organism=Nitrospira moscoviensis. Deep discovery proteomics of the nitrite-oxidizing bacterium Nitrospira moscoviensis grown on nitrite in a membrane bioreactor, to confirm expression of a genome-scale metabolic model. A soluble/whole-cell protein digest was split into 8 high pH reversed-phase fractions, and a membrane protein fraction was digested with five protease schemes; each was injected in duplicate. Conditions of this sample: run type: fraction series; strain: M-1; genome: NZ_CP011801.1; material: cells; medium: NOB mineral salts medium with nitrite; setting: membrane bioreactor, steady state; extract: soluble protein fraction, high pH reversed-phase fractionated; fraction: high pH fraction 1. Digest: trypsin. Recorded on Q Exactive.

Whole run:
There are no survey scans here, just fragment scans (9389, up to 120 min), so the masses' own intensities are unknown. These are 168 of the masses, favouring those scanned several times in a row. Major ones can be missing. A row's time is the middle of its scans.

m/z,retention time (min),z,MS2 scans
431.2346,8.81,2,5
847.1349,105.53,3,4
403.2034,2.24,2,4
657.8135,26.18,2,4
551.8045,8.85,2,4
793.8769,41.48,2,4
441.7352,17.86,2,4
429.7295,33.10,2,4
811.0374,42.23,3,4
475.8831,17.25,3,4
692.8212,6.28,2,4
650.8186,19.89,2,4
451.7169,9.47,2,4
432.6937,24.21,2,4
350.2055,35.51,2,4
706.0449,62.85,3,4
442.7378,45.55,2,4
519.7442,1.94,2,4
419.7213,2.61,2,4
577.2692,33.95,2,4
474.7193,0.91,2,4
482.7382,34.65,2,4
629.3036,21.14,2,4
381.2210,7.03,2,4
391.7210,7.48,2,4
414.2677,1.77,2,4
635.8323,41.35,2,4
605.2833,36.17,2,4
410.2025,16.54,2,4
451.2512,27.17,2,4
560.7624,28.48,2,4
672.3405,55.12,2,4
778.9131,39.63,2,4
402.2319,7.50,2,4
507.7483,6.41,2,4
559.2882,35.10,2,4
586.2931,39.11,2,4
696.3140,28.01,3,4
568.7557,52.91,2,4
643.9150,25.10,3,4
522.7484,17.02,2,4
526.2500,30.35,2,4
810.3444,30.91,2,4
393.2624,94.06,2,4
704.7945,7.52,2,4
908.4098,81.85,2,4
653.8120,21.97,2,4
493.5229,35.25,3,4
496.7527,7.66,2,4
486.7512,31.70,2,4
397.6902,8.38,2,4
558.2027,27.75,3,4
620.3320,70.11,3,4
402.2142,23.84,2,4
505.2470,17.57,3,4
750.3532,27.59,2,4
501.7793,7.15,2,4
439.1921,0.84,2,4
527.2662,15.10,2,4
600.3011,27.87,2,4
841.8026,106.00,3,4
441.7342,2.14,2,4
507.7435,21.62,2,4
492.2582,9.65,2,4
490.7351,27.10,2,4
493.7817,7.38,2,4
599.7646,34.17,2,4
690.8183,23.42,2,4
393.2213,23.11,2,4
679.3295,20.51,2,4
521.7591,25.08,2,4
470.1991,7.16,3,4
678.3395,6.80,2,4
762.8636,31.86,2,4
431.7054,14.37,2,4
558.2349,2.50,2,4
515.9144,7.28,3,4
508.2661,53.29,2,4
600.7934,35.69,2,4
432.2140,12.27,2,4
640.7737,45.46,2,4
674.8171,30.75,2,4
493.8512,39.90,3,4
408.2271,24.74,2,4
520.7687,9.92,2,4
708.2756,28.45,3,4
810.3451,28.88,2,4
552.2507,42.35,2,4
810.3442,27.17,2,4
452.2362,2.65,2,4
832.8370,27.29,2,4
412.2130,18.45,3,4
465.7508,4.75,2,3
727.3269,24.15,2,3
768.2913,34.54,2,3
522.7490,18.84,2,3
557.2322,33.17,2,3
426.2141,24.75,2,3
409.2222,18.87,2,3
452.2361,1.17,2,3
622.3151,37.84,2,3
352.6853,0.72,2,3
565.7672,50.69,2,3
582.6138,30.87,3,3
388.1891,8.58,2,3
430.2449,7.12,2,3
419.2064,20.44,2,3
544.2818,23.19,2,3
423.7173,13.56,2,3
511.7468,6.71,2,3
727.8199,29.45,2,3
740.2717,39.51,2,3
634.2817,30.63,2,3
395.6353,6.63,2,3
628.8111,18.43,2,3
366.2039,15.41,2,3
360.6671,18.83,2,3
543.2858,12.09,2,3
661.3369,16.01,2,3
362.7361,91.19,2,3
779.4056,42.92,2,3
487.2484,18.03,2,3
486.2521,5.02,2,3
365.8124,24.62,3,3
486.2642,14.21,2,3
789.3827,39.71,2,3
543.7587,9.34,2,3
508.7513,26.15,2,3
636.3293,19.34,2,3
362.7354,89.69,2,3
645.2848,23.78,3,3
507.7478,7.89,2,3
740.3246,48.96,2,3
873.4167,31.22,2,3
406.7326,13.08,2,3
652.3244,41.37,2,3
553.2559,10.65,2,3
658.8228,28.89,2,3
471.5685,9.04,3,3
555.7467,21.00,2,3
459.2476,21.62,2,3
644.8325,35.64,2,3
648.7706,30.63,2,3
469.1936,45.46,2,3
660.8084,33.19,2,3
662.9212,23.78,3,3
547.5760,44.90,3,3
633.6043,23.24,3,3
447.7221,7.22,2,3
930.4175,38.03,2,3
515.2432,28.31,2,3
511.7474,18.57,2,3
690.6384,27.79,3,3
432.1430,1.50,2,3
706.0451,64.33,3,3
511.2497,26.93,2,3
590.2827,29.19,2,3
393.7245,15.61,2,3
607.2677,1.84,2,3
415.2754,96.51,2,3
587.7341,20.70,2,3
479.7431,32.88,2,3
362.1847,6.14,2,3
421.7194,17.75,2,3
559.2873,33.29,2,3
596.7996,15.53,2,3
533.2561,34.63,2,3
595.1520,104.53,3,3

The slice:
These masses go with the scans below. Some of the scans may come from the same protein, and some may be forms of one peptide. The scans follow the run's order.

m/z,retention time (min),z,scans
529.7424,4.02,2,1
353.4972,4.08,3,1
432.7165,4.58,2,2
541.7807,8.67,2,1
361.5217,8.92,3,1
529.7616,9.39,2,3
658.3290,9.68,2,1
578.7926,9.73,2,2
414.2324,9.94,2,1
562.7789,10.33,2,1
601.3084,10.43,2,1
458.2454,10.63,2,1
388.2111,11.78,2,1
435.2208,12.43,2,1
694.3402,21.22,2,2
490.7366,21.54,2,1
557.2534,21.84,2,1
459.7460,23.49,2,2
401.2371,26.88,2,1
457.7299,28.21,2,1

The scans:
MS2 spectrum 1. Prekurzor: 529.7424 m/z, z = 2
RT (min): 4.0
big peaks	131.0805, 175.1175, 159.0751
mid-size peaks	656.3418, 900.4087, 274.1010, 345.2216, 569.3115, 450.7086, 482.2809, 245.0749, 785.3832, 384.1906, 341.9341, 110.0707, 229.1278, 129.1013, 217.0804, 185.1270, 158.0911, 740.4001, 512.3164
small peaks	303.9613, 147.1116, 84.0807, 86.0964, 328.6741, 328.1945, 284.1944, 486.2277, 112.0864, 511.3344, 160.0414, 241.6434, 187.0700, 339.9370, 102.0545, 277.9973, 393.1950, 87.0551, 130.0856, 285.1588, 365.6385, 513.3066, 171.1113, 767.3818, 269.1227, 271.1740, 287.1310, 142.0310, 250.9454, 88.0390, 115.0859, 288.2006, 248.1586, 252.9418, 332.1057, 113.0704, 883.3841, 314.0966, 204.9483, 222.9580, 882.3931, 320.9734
Matched peaks: 86.0964: Imm-L/I | 88.0390: Imm-D | 102.0545: Imm-E | 110.0707: Imm-H | 112.0864: Imm-R-NH3 | 131.0805: a2+ | 158.0911: y1-NH3+ | 159.0751: b2+ | 171.1113: int. GL | 175.1175: y1+ | 187.0700: int. AD | 217.0804: int. ES | 245.0749: int. DE | 271.1740: y2-NH3+ | 274.1010: b3+ | 285.1588: y5++ | 288.2006: y2+ | 314.0966: int. DES-H2O | 328.1945: y3-NH3+ | 328.6741: y6++ | 332.1057: int. DES | 345.2216: y3+ | 384.1906: y7-H2O++ | 393.1950: y7++ | 450.7086: y8++ | 482.2809: y4+ | 486.2277: y9++ | 569.3115: y5+ | 656.3418: y6+ | 785.3832: y7+ | 882.3931: y8-H2O+ | 883.3841: y8-NH3+ | 900.4087: y8+
Proposed peptide: SADESSHGLR (prob. 99%)
From: Translation initiation factor IF-2 (infB, A0A0K2GJQ7)

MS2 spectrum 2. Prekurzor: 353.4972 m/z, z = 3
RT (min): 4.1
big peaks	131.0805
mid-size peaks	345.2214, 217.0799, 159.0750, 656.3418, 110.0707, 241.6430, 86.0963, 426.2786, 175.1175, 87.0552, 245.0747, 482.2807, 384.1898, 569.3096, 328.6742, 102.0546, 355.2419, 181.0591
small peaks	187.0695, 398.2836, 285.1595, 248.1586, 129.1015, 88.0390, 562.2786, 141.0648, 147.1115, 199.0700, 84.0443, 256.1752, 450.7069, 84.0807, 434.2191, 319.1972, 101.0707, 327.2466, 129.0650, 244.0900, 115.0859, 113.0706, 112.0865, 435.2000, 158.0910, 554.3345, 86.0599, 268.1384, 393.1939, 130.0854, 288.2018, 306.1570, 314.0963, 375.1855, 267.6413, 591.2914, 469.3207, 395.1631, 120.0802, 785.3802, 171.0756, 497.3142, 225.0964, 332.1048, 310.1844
Same neutral mass as scan 1, in a different charge state and at about the same time. Recurring here: that scan's y4+, y5+, y5++, y6+, y6++, y7+, y7++ and y8++.
Matched peaks: 84.0443: Imm-E-H2O | 86.0963: Imm-L/I | 88.0390: Imm-D | 102.0546: Imm-E | 110.0707: Imm-H | 112.0865: Imm-R-NH3 | 131.0805: a2+ | 141.0648: b2-H2O+ | 158.0910: y1-NH3+ | 159.0750: b2+ | 175.1175: y1+ | 187.0695: int. AD | 199.0700: int. ES-H2O | 217.0799: int. ES | 225.0964: int. SH | 241.6430: y4++ | 245.0747: int. DE | 285.1595: y5++ | 288.2018: y2+ | 314.0963: int. DES-H2O | 328.6742: y6++ | 332.1048: int. DES | 345.2214: y3+ | 384.1898: y7-H2O++ | 393.1939: y7++ | 450.7069: y8++ | 482.2807: y4+ | 569.3096: y5+ | 656.3418: y6+ | 785.3802: y7+
Proposed peptide: SADESSHGLR (prob. 99%)
From: Translation initiation factor IF-2 (infB, A0A0K2GJQ7)
Likely also present: RVVAAGADATK [z=3] - 147.1115: y1+ | 248.1586: y2+ | 256.1752: b2+ | 319.1972: y3+ | 355.2419: b3+ | 426.2786: b4+ | 434.2191: y4+ | 497.3142: b5+ | 554.3345: b6+ | 562.2786: y6+

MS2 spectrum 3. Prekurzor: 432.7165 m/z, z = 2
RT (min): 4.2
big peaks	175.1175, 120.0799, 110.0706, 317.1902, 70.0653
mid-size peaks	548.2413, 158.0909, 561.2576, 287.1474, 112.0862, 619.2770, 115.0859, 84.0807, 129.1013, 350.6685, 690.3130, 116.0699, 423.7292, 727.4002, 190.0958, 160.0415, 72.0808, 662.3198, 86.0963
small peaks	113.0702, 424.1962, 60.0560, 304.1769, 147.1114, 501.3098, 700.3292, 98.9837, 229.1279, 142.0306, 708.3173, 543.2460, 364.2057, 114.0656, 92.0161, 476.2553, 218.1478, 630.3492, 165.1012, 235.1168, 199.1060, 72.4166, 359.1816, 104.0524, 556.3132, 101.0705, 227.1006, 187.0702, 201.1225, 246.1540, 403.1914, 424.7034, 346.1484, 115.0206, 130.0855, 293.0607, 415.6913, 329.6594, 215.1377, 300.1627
Matched peaks: 112.0862: Imm-R-NH3 | 120.0799: Imm-F | 158.0909: y1-NH3+ | 175.1175: y1+ | 187.0702: int. DA | 229.1279: y2-NH3+ | 246.1540: y2+ | 287.1474: b2-NH3+ | 300.1627: y3-NH3+ | 304.1769: b2+ | 317.1902: y3+ | 350.6685: y6-NH3++ | 359.1816: y6++ | 543.2460: y5-H2O+ | 548.2413: b4+ | 561.2576: y5+ | 619.2770: b5+ | 662.3198: a6+ | 690.3130: b6+ | 700.3292: y6-NH3+
Proposed peptide: FREDAAR (prob. 98%)
From: Translation initiation factor IF-2 (infB, A0A0K2GJQ7)

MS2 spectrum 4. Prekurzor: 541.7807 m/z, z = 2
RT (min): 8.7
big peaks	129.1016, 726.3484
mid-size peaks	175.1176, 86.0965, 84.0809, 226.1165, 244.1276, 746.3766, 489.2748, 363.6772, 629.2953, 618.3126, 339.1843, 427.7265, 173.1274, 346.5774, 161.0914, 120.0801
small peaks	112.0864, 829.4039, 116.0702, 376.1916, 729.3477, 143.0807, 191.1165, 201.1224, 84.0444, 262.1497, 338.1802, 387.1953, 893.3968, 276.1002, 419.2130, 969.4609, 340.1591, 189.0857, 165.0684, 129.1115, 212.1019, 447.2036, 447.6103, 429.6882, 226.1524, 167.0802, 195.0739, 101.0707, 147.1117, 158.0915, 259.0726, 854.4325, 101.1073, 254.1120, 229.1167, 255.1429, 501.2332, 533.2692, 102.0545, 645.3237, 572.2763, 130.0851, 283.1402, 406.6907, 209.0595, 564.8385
Matched peaks: 84.0809: Imm-K-NH3 | 86.0965: Imm-L/I | 101.1073: Imm-K | 112.0864: Imm-R-NH3 | 129.1115: Imm-R | 158.0915: y1-NH3+ | 175.1176: y1+ | 201.1224: a2+ | 226.1165: int. PGA | 229.1167: b2+ | 283.1402: int. ANP | 340.1591: int. PGAN | 363.6772: y7++ | 387.1953: y3+ | 419.2130: y8-NH3++ | 427.7265: y8++ | 501.2332: y4+ | 533.2692: p-NH3++ | 572.2763: y5+ | 629.2953: y6+ | 726.3484: y7+ | 854.4325: y8+ | 969.4609: y9+
Proposed peptide: IDKPGANPDR (prob. 99%)
From: Translation initiation factor IF-2 (infB, A0A0K2GJQ7)
Likely also present: STM[Oxidation]QELNSR [z=2] - 189.0857: b2+ | 262.1497: y2+ | 376.1916: y3+ | 489.2748: y4+ | 618.3126: y5+ | 746.3766: y6+

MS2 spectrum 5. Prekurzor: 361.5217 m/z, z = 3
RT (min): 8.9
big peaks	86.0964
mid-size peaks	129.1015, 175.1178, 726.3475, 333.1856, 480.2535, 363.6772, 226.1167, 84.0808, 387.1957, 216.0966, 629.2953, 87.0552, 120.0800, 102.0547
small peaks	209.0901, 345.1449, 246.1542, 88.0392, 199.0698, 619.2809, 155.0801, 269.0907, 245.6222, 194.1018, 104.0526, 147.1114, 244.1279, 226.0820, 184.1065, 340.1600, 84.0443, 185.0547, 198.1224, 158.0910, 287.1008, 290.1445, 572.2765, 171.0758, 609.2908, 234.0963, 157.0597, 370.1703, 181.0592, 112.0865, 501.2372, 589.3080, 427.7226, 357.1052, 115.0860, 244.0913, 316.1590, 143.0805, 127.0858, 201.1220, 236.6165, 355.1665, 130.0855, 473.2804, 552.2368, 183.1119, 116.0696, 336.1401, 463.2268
Same neutral mass as scan 4, in a different charge state and at about the same time. The peaks in common include that scan's y1+, y3+, y4+, y5+, y6+, y7+, y7++ and y8++.
Matched peaks: 84.0808: Imm-K-NH3 | 86.0964: Imm-L/I | 87.0552: Imm-N | 88.0392: Imm-D | 112.0865: Imm-R-NH3 | 127.0858: int. PG-CO | 155.0801: int. PG | 158.0910: y1-NH3+ | 175.1178: y1+ | 194.1018: y3++ | 201.1220: a2+ | 226.1167: int. PGA | 244.1279: int. DK | 290.1445: y2+ | 340.1600: int. PGAN | 355.1665: y7-NH3++ | 363.6772: y7++ | 370.1703: y3-NH3+ | 387.1957: y3+ | 427.7226: y8++ | 501.2372: y4+ | 552.2368: int. PGANPD | 572.2765: y5+ | 629.2953: y6+ | 726.3475: y7+
Proposed peptide: IDKPGANPDR (prob. 99%)
From: Translation initiation factor IF-2 (infB, A0A0K2GJQ7)

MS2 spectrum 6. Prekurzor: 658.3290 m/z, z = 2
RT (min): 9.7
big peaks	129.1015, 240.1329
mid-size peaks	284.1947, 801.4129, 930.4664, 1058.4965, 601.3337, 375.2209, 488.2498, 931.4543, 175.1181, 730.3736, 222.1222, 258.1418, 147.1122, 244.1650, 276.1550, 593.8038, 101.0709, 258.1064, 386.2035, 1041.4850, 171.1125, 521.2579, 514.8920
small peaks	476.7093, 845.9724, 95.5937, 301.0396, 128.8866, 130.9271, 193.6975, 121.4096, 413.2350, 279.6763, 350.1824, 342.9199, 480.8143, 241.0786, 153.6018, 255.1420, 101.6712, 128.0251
Matched peaks: 101.0709: Imm-Q | 175.1181: y1+ | 240.1329: b2-H2O+ | 258.1418: b2+ | 386.2035: b3+ | 488.2498: y4+ | 593.8038: y10++ | 601.3337: y5+ | 730.3736: y6+ | 801.4129: y7+ | 930.4664: y8+ | 1041.4850: y9-NH3+ | 1058.4965: y9+
Proposed peptide: EKQEAEIAQNR (prob. 99%)
From: Peptide chain release factor 1 (prfA, A0A0K2G8F6)

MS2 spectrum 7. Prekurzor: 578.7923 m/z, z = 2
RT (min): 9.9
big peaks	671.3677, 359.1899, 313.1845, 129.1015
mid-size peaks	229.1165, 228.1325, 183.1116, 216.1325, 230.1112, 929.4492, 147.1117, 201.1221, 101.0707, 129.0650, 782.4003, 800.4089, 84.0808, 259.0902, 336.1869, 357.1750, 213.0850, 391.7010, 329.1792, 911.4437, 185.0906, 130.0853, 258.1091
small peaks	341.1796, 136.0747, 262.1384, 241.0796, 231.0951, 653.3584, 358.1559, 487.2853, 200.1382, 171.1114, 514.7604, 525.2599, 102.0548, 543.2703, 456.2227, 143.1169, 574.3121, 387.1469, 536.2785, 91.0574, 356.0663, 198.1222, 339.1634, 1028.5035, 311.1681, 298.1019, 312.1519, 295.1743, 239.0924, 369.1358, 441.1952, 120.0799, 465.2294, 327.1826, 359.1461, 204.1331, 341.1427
Matched peaks: 84.0808: Imm-K-NH3 | 101.0707: a2+ | 102.0548: Imm-E | 129.0650: b2+ | 129.1015: y1-H2O+ | 130.0853: y1-NH3+ | 143.1169: int. AV-CO | 147.1117: y1+ | 171.1114: int. AV | 185.0906: int. PS | 198.1222: int. SK-H2O | 200.1382: a3+ | 201.1221: int. VE-CO | 213.0850: int. PD | 216.1325: int. SK | 228.1325: b3+ | 229.1165: int. VE | 231.0951: int. EE-CO | 241.0796: int. EE-H2O | 259.0902: int. EE | 262.1384: y2+ | 295.1743: int. PSK-H2O | 313.1845: int. PSK | 327.1826: y6-H2O++ | 329.1792: a4+ | 336.1869: y6++ | 339.1634: b4-H2O+ | 341.1796: y3-H2O+ | 357.1750: b4+ | 358.1559: int. VEE | 359.1899: y3+ | 391.7010: y7-H2O++ | 456.2227: y8-H2O++ | 465.2294: y8++ | 487.2853: y4+ | 514.7604: y9++ | 525.2599: int. PSKPD | 574.3121: y5+ | 653.3584: y6-H2O+ | 671.3677: y6+ | 782.4003: y7-H2O+ | 800.4089: y7+ | 911.4437: y8-H2O+ | 929.4492: y8+
Proposed peptide: GAVEEPSKPDK (prob. 99%)
From: Translation initiation factor IF-2 (infB, A0A0K2GJQ7)

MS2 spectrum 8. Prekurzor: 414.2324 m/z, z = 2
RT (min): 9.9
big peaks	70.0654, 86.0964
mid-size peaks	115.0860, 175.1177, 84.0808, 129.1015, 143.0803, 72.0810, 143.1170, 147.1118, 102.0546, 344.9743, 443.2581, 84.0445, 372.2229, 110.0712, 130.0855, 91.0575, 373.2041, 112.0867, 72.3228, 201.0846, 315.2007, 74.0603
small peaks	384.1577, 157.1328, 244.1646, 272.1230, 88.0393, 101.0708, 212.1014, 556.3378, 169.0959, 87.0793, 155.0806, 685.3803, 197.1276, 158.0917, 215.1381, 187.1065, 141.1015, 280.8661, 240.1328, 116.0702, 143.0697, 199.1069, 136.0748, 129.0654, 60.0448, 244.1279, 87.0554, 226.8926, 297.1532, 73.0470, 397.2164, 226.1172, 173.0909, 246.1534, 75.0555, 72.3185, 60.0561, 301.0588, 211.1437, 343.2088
Matched peaks: 70.0654: Imm-P | 84.0445: Imm-E-H2O | 84.0808: Imm-K-NH3 | 86.0964: Imm-L/I | 101.0708: int. AG-CO | 102.0546: Imm-E | 115.0860: a2+ | 129.0654: int. AG | 129.1015: y1-H2O+ | 130.0855: y1-NH3+ | 141.1015: int. PA-CO | 143.0803: b2+ | 147.1118: y1+ | 155.0806: int. GP | 169.0959: int. PA | 173.0909: int. AE-CO | 201.0846: int. AE | 226.1172: int. AGP | 244.1279: a3+ | 272.1230: b3+ | 297.1532: int. AGPA | 315.2007: y3+ | 372.2229: y4+ | 443.2581: y5+ | 556.3378: y6+ | 685.3803: y7+
Proposed peptide: AAELAGPAK (prob. 99%)
From: Translation initiation factor IF-2 (infB, A0A0K2GJQ7)

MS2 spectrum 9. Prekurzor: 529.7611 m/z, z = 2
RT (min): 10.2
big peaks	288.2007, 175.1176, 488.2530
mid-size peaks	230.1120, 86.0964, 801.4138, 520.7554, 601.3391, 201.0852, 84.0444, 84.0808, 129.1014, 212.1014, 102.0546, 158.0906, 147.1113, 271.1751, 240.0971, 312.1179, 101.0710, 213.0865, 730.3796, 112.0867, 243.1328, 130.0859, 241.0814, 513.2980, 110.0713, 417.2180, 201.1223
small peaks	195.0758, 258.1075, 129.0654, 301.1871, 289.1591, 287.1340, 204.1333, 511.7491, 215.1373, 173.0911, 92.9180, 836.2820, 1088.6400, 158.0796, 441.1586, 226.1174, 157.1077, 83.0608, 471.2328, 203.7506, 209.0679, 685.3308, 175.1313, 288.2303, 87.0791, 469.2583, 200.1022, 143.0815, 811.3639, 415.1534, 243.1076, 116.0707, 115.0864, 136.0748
Against scan 6, the neutral mass is about 257.14 Da lighter. Shared peaks include that scan's y1+, y4+, y5+, y6+ and y7+.
Matched peaks: 84.0444: Imm-E-H2O | 86.0964: Imm-L/I | 101.0710: a1+ | 102.0546: Imm-E | 112.0867: Imm-R-NH3 | 157.1077: y1-H2O+ | 158.0906: y1-NH3+ | 173.0911: int. EA-CO | 175.1176: y1+ | 200.1022: int. AQ | 201.0852: int. EA | 215.1373: int. EI-CO | 230.1120: a2+ | 240.0971: b2-H2O+ | 241.0814: b2-NH3+ | 243.1076: int. QN | 243.1328: int. EI | 258.1075: b2+ | 289.1591: y2+ | 312.1179: b3-NH3+ | 417.2180: y3+ | 441.1586: b4-NH3+ | 471.2328: y4-NH3+ | 488.2530: y4+ | 520.7554: p-H2O++ | 601.3391: y5+ | 730.3796: y6+ | 801.4138: y7+
Proposed peptide: QEAEIAQNR (prob. 99%)
From: Peptide chain release factor 1 (prfA, A0A0K2G8F6)

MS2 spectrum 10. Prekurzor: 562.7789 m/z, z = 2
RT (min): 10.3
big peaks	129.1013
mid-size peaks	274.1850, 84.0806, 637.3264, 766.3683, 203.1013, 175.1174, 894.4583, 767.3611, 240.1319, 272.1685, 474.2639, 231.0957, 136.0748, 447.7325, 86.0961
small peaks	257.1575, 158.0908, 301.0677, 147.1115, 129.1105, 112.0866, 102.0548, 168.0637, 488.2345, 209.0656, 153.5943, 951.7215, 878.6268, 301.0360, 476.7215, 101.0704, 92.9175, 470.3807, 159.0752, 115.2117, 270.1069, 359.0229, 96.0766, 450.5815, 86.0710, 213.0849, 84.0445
Matched peaks: 84.0445: Imm-E-H2O | 84.0806: Imm-K-NH3 | 102.0548: Imm-E | 112.0866: Imm-R-NH3 | 136.0748: Imm-Y | 158.0908: y1-NH3+ | 175.1174: y1+ | 203.1013: a2+ | 213.0849: b2-H2O+ | 231.0957: b2+ | 257.1575: y2-NH3+ | 274.1850: y2+ | 447.7325: y7++ | 474.2639: y4+ | 488.2345: b4+ | 637.3264: y5+ | 766.3683: y6+ | 894.4583: y7+
Proposed peptide: TEKEYAEVR (prob. 99%)
From: Putative ABC transporter, auxiliary component, ATP-dependent toluene efflux transporter (NITMOv2_0724, A0A0K2G898)

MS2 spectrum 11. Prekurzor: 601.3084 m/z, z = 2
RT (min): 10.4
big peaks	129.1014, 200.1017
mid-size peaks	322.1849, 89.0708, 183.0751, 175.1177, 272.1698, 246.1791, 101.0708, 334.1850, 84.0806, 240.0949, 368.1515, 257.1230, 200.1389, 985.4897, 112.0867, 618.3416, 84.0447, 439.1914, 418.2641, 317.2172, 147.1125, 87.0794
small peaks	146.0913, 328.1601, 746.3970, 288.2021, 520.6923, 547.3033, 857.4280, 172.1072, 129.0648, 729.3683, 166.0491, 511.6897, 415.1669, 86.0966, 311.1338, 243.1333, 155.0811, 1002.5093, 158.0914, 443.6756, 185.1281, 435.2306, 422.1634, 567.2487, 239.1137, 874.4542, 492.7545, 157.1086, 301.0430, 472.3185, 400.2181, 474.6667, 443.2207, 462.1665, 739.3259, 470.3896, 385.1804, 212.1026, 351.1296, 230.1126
Matched peaks: 84.0447: Imm-E-H2O | 84.0806: Imm-K-NH3 | 101.0708: Imm-Q | 172.1072: a2+ | 183.0751: b2-NH3+ | 200.1017: b2+ | 246.1791: y2+ | 311.1338: b3-NH3+ | 317.2172: y3+ | 328.1601: b3+ | 385.1804: int. QQQ | 418.2641: y4+ | 439.1914: b4-NH3+ | 492.7545: y9-H2O++ | 547.3033: y5+ | 567.2487: b5-NH3+ | 618.3416: y6+ | 729.3683: y7-NH3+ | 746.3970: y7+ | 857.4280: y8-NH3+ | 874.4542: y8+ | 985.4897: y9-NH3+ | 1002.5093: y9+
Proposed peptide: AQQQQAETAKV (prob. 99%)
From: Peptide chain release factor 1 (prfA, A0A0K2G8F6)

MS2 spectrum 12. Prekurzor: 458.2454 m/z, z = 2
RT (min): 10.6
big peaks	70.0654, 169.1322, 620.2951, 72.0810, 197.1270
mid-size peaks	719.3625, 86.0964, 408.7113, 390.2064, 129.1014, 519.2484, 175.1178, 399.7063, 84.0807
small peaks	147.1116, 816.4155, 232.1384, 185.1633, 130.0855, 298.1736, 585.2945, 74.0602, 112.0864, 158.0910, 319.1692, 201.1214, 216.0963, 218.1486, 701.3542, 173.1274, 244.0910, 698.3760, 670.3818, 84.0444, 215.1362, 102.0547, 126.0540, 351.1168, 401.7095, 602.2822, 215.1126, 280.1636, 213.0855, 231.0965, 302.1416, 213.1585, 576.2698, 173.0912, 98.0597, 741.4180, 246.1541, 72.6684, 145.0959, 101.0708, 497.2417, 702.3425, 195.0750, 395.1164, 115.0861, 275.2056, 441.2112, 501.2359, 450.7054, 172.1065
Matched peaks: 70.0654: Imm-P | 72.0810: Imm-V | 74.0602: Imm-T | 84.0444: Imm-E-H2O | 102.0547: Imm-E | 112.0864: Imm-R-NH3 | 158.0910: y1-NH3+ | 169.1322: a2+ | 173.1274: int. VT-CO | 175.1178: y1+ | 197.1270: b2+ | 201.1214: int. VT | 213.0855: int. TE-H2O | 215.1126: y2-NH3+ | 216.0963: int. ASG | 231.0965: int. TE | 232.1384: y2+ | 280.1636: int. PVT-H2O | 298.1736: int. PVT | 302.1416: y3-NH3+ | 319.1692: y3+ | 390.2064: y4+ | 399.7063: y8-H2O++ | 408.7113: y8++ | 501.2359: y5-H2O+ | 519.2484: y5+ | 602.2822: y6-H2O+ | 620.2951: y6+ | 701.3542: y7-H2O+ | 702.3425: y7-NH3+ | 719.3625: y7+ | 816.4155: y8+
Proposed peptide: VPVTEASGR (prob. 99%)
From: Peptide chain release factor 1 (prfA, A0A0K2G8F6)

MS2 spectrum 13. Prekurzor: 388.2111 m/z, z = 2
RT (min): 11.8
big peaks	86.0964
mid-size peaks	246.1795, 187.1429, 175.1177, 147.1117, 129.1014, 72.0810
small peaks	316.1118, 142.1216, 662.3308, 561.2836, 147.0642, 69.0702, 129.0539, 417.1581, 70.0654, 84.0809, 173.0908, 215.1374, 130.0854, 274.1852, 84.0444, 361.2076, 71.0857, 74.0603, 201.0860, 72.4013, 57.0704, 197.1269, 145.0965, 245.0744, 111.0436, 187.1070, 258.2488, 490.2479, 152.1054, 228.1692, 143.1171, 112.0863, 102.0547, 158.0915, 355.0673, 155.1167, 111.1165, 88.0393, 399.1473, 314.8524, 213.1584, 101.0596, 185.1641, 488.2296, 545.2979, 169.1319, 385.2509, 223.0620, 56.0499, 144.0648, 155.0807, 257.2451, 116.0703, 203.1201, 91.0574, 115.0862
Matched peaks: 72.0810: Imm-V | 74.0603: Imm-T | 84.0444: Imm-E-H2O | 84.0809: Imm-K-NH3 | 86.0964: Imm-L/I | 88.0393: Imm-D | 102.0547: Imm-E | 129.1014: y1-H2O+ | 130.0854: y1-NH3+ | 145.0965: int. TA-CO | 147.1117: y1+ | 155.0807: int. TA-H2O | 173.0908: int. TA | 187.1429: a2+ | 197.1269: b2-H2O+ | 201.0860: int. AE | 215.1374: b2+ | 228.1692: y2-H2O+ | 245.0744: int. ED | 246.1795: y2+ | 316.1118: int. AED | 361.2076: y3+ | 417.1581: int. TAED | 490.2479: y4+ | 561.2836: y5+ | 662.3308: y6+
Proposed peptide: ITAEDVK (prob. 99%)
From: Dihydrolipoamide acetyltransferase component of pyruvate dehydrogenase complex (aceF, A0A0K2GHK3)

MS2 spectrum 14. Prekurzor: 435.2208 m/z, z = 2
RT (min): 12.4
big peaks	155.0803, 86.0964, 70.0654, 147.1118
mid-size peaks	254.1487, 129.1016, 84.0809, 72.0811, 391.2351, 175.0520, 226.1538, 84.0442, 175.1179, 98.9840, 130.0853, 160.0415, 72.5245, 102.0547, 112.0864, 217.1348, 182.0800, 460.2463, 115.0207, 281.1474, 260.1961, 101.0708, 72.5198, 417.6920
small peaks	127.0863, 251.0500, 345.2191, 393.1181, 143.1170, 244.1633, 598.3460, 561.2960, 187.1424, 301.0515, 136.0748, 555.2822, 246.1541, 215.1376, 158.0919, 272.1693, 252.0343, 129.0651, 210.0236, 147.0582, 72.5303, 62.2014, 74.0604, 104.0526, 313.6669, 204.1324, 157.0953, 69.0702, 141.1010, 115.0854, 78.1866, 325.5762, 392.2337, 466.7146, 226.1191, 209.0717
Matched peaks: none made
Proposed peptide: none found

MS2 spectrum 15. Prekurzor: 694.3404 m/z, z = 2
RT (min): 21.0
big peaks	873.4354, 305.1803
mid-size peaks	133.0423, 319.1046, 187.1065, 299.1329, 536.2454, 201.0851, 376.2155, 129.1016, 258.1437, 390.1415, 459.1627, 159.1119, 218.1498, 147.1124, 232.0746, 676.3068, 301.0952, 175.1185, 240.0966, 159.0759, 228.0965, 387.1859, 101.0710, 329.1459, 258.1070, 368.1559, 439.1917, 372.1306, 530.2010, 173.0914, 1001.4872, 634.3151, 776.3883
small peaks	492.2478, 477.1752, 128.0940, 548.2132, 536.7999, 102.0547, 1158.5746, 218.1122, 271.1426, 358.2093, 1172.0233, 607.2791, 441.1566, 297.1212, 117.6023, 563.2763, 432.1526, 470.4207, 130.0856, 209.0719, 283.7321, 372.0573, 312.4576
Matched peaks: 101.0710: Imm-Q | 102.0547: Imm-E | 159.1119: a2+ | 175.1185: y1+ | 187.1065: b2+ | 258.1437: b3+ | 329.1459: int. AEQ | 387.1859: b4+ | 492.2478: y10-H2O++ | 563.2763: y5+ | 634.3151: y6+ | 776.3883: y8+ | 873.4354: y9+ | 1001.4872: y10+
Proposed peptide: SVAEQPAAATSAER (prob. 99%)
From: Dihydrolipoamide acetyltransferase component of pyruvate dehydrogenase complex (aceF, A0A0K2GHK3)

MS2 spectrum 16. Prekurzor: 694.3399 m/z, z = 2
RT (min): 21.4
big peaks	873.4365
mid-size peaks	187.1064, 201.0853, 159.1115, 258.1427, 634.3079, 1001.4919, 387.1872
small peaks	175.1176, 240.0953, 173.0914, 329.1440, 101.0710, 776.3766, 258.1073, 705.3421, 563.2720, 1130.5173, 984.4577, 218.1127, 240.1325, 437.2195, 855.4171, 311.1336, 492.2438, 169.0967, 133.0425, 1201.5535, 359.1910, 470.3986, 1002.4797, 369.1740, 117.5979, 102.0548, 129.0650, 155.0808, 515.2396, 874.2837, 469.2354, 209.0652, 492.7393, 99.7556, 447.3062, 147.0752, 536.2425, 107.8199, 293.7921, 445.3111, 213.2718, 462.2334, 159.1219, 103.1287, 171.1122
The same precursor as scan 15 and at about the same time. Shared peaks include scan 15's b3+, b4+, y1+, y5+, y6+, y8+, y9+ and y10+.
Matched peaks: 101.0710: Imm-Q | 102.0548: Imm-E | 155.0808: int. AT-H2O | 159.1115: a2+ | 169.0967: b2-H2O+ | 171.1122: int. VA | 173.0914: int. AT | 175.1176: y1+ | 187.1064: b2+ | 201.0853: int. AE | 240.0953: int. EQ-H2O | 240.1325: b3-H2O+ | 258.1073: int. EQ | 258.1427: b3+ | 311.1336: int. AEQ-H2O | 329.1440: int. AEQ | 359.1910: a4+ | 369.1740: b4-H2O+ | 387.1872: b4+ | 437.2195: y9++ | 462.2334: y4+ | 492.2438: y10-H2O++ | 492.7393: y10-NH3++ | 515.2396: b5+ | 563.2720: y5+ | 634.3079: y6+ | 705.3421: y7+ | 776.3766: y8+ | 855.4171: y9-H2O+ | 873.4365: y9+ | 984.4577: y10-NH3+ | 1001.4919: y10+ | 1130.5173: y11+ | 1201.5535: y12+
Proposed peptide: SVAEQPAAATSAER (prob. 99%)
From: Dihydrolipoamide acetyltransferase component of pyruvate dehydrogenase complex (aceF, A0A0K2GHK3)

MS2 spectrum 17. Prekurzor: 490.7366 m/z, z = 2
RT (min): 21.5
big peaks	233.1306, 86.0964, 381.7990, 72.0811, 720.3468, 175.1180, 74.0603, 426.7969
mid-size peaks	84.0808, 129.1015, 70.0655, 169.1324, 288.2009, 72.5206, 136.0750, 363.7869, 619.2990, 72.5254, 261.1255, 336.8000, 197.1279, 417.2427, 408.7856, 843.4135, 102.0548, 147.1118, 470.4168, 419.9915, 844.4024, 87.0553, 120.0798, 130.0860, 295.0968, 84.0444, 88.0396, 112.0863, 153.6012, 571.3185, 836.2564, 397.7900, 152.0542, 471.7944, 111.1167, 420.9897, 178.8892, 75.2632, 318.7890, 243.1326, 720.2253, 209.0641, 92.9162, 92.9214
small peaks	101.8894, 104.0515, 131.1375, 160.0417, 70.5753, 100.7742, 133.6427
Matched peaks: 74.0603: Imm-T | 84.0444: Imm-E-H2O | 86.0964: Imm-L/I | 88.0396: Imm-D | 102.0548: Imm-E | 104.0515: Imm-M | 112.0863: Imm-R-NH3 | 175.1180: y1+ | 197.1279: b2-CH4SO+ | 233.1306: a2+ | 261.1255: b2+ | 288.2009: y2+ | 417.2427: y3+ | 619.2990: y5+ | 720.3468: y6+
Proposed peptide: M[Oxidation]LTSDEIR (prob. 99%)
From: DNA gyrase subunit B (gyrB, A0A0K2G792)

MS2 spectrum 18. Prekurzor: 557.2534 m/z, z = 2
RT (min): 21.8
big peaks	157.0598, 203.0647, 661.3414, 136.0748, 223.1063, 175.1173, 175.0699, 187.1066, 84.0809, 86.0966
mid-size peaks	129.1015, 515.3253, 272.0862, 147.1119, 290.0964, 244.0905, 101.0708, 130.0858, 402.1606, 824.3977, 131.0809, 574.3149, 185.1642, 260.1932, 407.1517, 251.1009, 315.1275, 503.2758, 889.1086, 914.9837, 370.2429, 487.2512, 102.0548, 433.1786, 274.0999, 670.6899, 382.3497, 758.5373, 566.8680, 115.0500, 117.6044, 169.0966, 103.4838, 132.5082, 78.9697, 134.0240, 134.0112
Matched peaks: 84.0809: Imm-K-NH3 | 86.0966: Imm-L/I | 101.0708: Imm-Q | 129.1015: y1-H2O+ | 130.0858: y1-NH3+ | 136.0748: Imm-Y | 147.1119: y1+ | 175.0699: a2+ | 203.0647: b2+ | 260.1932: y2+ | 272.0862: b3-H2O+ | 274.0999: int. SAD | 290.0964: b3+ | 315.1275: int. ADQ | 370.2429: y3-H2O+ | 402.1606: int. SADQ | 503.2758: y4+ | 574.3149: y5+ | 661.3414: y6+
Proposed peptide: SDSYSADQIK (prob. 99%)
From: DNA gyrase subunit B (gyrB, A0A0K2G792)

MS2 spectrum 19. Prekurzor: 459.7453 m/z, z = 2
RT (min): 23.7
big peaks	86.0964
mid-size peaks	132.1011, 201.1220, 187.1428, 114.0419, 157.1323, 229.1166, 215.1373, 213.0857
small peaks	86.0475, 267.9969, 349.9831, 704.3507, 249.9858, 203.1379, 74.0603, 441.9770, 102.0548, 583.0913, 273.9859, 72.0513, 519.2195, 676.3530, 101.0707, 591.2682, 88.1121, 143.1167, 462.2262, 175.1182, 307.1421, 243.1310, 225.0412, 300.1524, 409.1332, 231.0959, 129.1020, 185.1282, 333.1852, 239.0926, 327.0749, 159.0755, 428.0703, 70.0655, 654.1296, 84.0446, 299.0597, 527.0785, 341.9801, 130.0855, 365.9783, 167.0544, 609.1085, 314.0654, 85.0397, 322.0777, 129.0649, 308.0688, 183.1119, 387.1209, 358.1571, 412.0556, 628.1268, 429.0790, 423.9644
Matched peaks: 74.0603: a1+ | 84.0446: Imm-E-H2O | 86.0964: Imm-L/I | 102.0548: Imm-E | 175.1182: y1+ | 187.1428: a2+ | 215.1373: b2+ | 333.1852: y3+ | 462.2262: y4+ | 591.2682: y5+ | 704.3507: y6+
Proposed peptide: TLLEEGTR (prob. 65%)
From: Uncharacterized protein (NITMOv2_3243, A0A0K2GFA2), if the peptide is right

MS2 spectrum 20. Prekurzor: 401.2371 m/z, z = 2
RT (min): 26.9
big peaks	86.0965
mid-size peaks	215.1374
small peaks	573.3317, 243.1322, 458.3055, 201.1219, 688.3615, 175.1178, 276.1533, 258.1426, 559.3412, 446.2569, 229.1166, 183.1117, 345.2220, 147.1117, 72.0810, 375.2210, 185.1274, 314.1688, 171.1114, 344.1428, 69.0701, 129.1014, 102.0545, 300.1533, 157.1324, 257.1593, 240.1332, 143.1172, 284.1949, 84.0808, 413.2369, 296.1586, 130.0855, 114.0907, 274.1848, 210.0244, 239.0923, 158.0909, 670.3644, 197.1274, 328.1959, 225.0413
Matched peaks: 72.0810: Imm-V | 84.0808: Imm-K-NH3 | 86.0965: Imm-L/I | 102.0545: Imm-E | 129.1014: y1-H2O+ | 130.0855: y1-NH3+ | 143.1172: int. AV-CO | 147.1117: y1+ | 157.1324: int. IA-CO | 171.1114: int. AV | 185.1274: int. IA | 215.1374: a2+ | 243.1322: b2+ | 258.1426: y2-H2O+ | 276.1533: y2+ | 284.1949: int. IAV | 296.1586: int. EIA-H2O | 300.1533: int. AVE | 314.1688: int. EIA | 375.2210: y3+ | 413.2369: int. EIAV | 446.2569: y4+ | 559.3412: y5+
Proposed peptide: IEIAVEK (prob. 99%)
From: Translation initiation factor IF-2 (infB, A0A0K2GJQ7)
Likely also present: LDDLAVR [z=2] - 175.1178: y1+ | 229.1166: b2+ | 274.1848: y2+ | 344.1428: b3+ | 345.2220: y3+ | 458.3055: y4+ | 573.3317: y5+ | 688.3615: y6+

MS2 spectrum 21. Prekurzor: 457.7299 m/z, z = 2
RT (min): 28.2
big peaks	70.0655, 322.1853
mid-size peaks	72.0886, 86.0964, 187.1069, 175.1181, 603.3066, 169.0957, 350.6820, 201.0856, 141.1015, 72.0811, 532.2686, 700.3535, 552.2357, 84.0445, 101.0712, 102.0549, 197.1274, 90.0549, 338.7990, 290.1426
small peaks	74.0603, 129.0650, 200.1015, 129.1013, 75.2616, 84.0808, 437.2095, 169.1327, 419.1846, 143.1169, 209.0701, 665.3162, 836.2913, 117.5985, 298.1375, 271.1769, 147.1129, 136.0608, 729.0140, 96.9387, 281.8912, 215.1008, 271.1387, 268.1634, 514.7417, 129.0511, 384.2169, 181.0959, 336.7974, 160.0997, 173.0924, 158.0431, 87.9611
Matched peaks: 70.0655: Imm-P | 72.0811: Imm-V | 84.0445: Imm-E-H2O | 86.0964: Imm-L/I | 102.0549: Imm-E | 141.1015: int. PA-CO | 169.0957: int. PA | 169.1327: int. VP-CO | 175.1181: y1+ | 187.1069: a2+ | 197.1274: int. VP | 215.1008: b2+ | 268.1634: int. VPA | 290.1426: y2+ | 350.6820: y6++ | 419.1846: y3+ | 532.2686: y4+ | 603.3066: y5+ | 700.3535: y6+
Proposed peptide: DVPAIEDR (prob. 99%)
From: Lipoprotein (NITMOv2_1949, A0A0K2GBM4)

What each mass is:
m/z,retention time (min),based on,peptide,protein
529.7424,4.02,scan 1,SADESSHGLR,infB
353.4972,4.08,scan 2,SADESSHGLR,infB
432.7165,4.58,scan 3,FREDAAR,infB
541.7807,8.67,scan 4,IDKPGANPDR,infB
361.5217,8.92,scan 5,IDKPGANPDR,infB
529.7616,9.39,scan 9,QEAEIAQNR,prfA
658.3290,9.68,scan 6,EKQEAEIAQNR,prfA
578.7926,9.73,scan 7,GAVEEPSKPDK,infB
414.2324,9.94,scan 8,AAELAGPAK,infB
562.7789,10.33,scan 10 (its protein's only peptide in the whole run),TEKEYAEVR,"Putative ABC transporter, auxiliary component, ATP-dependent toluene efflux transporter (A0A0K2G898) (rests on one peptide)"
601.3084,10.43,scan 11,AQQQQAETAKV,prfA
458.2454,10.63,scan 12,VPVTEASGR,prfA
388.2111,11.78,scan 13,ITAEDVK,aceF
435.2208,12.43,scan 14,unlabelled,-
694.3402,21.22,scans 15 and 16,SVAEQPAAATSAER,aceF
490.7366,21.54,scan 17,M[Oxidation]LTSDEIR,gyrB
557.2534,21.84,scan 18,SDSYSADQIK,gyrB
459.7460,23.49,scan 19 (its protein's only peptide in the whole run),TLLEEGTR (uncertain),"Uncharacterized protein (A0A0K2GFA2), if the peptide is right (rests on one peptide)"
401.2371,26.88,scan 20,IEIAVEK,infB
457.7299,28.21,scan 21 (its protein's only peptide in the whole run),DVPAIEDR,Lipoprotein (A0A0K2GBM4) (rests on one peptide)

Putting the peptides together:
- Scans 1, 2, 3, 4, 5, 7, 8 and 20: 6 peptides of Translation initiation factor IF-2 (infB, A0A0K2GJQ7). These scans cover residues 57-66, 71-81, 215-221, 311-317, 448-457 and 611-619 of its 838 residues.
- Scans 6, 9, 11 and 12: 4 peptides of Peptide chain release factor 1 (prfA, A0A0K2G8F6). These scans cover residues 191-199, 287-297 and 349-359 of its 359 residues.
- Scans 13, 15 and 16: 2 peptides of Dihydrolipoamide acetyltransferase component of pyruvate dehydrogenase complex (aceF, A0A0K2GHK3). These scans cover residues 124-137 and 175-181 of its 443 residues.
- Scans 17 and 18: 2 peptides of DNA gyrase subunit B (gyrB, A0A0K2G792). These scans cover residues 12-21 and 469-476 of its 822 residues.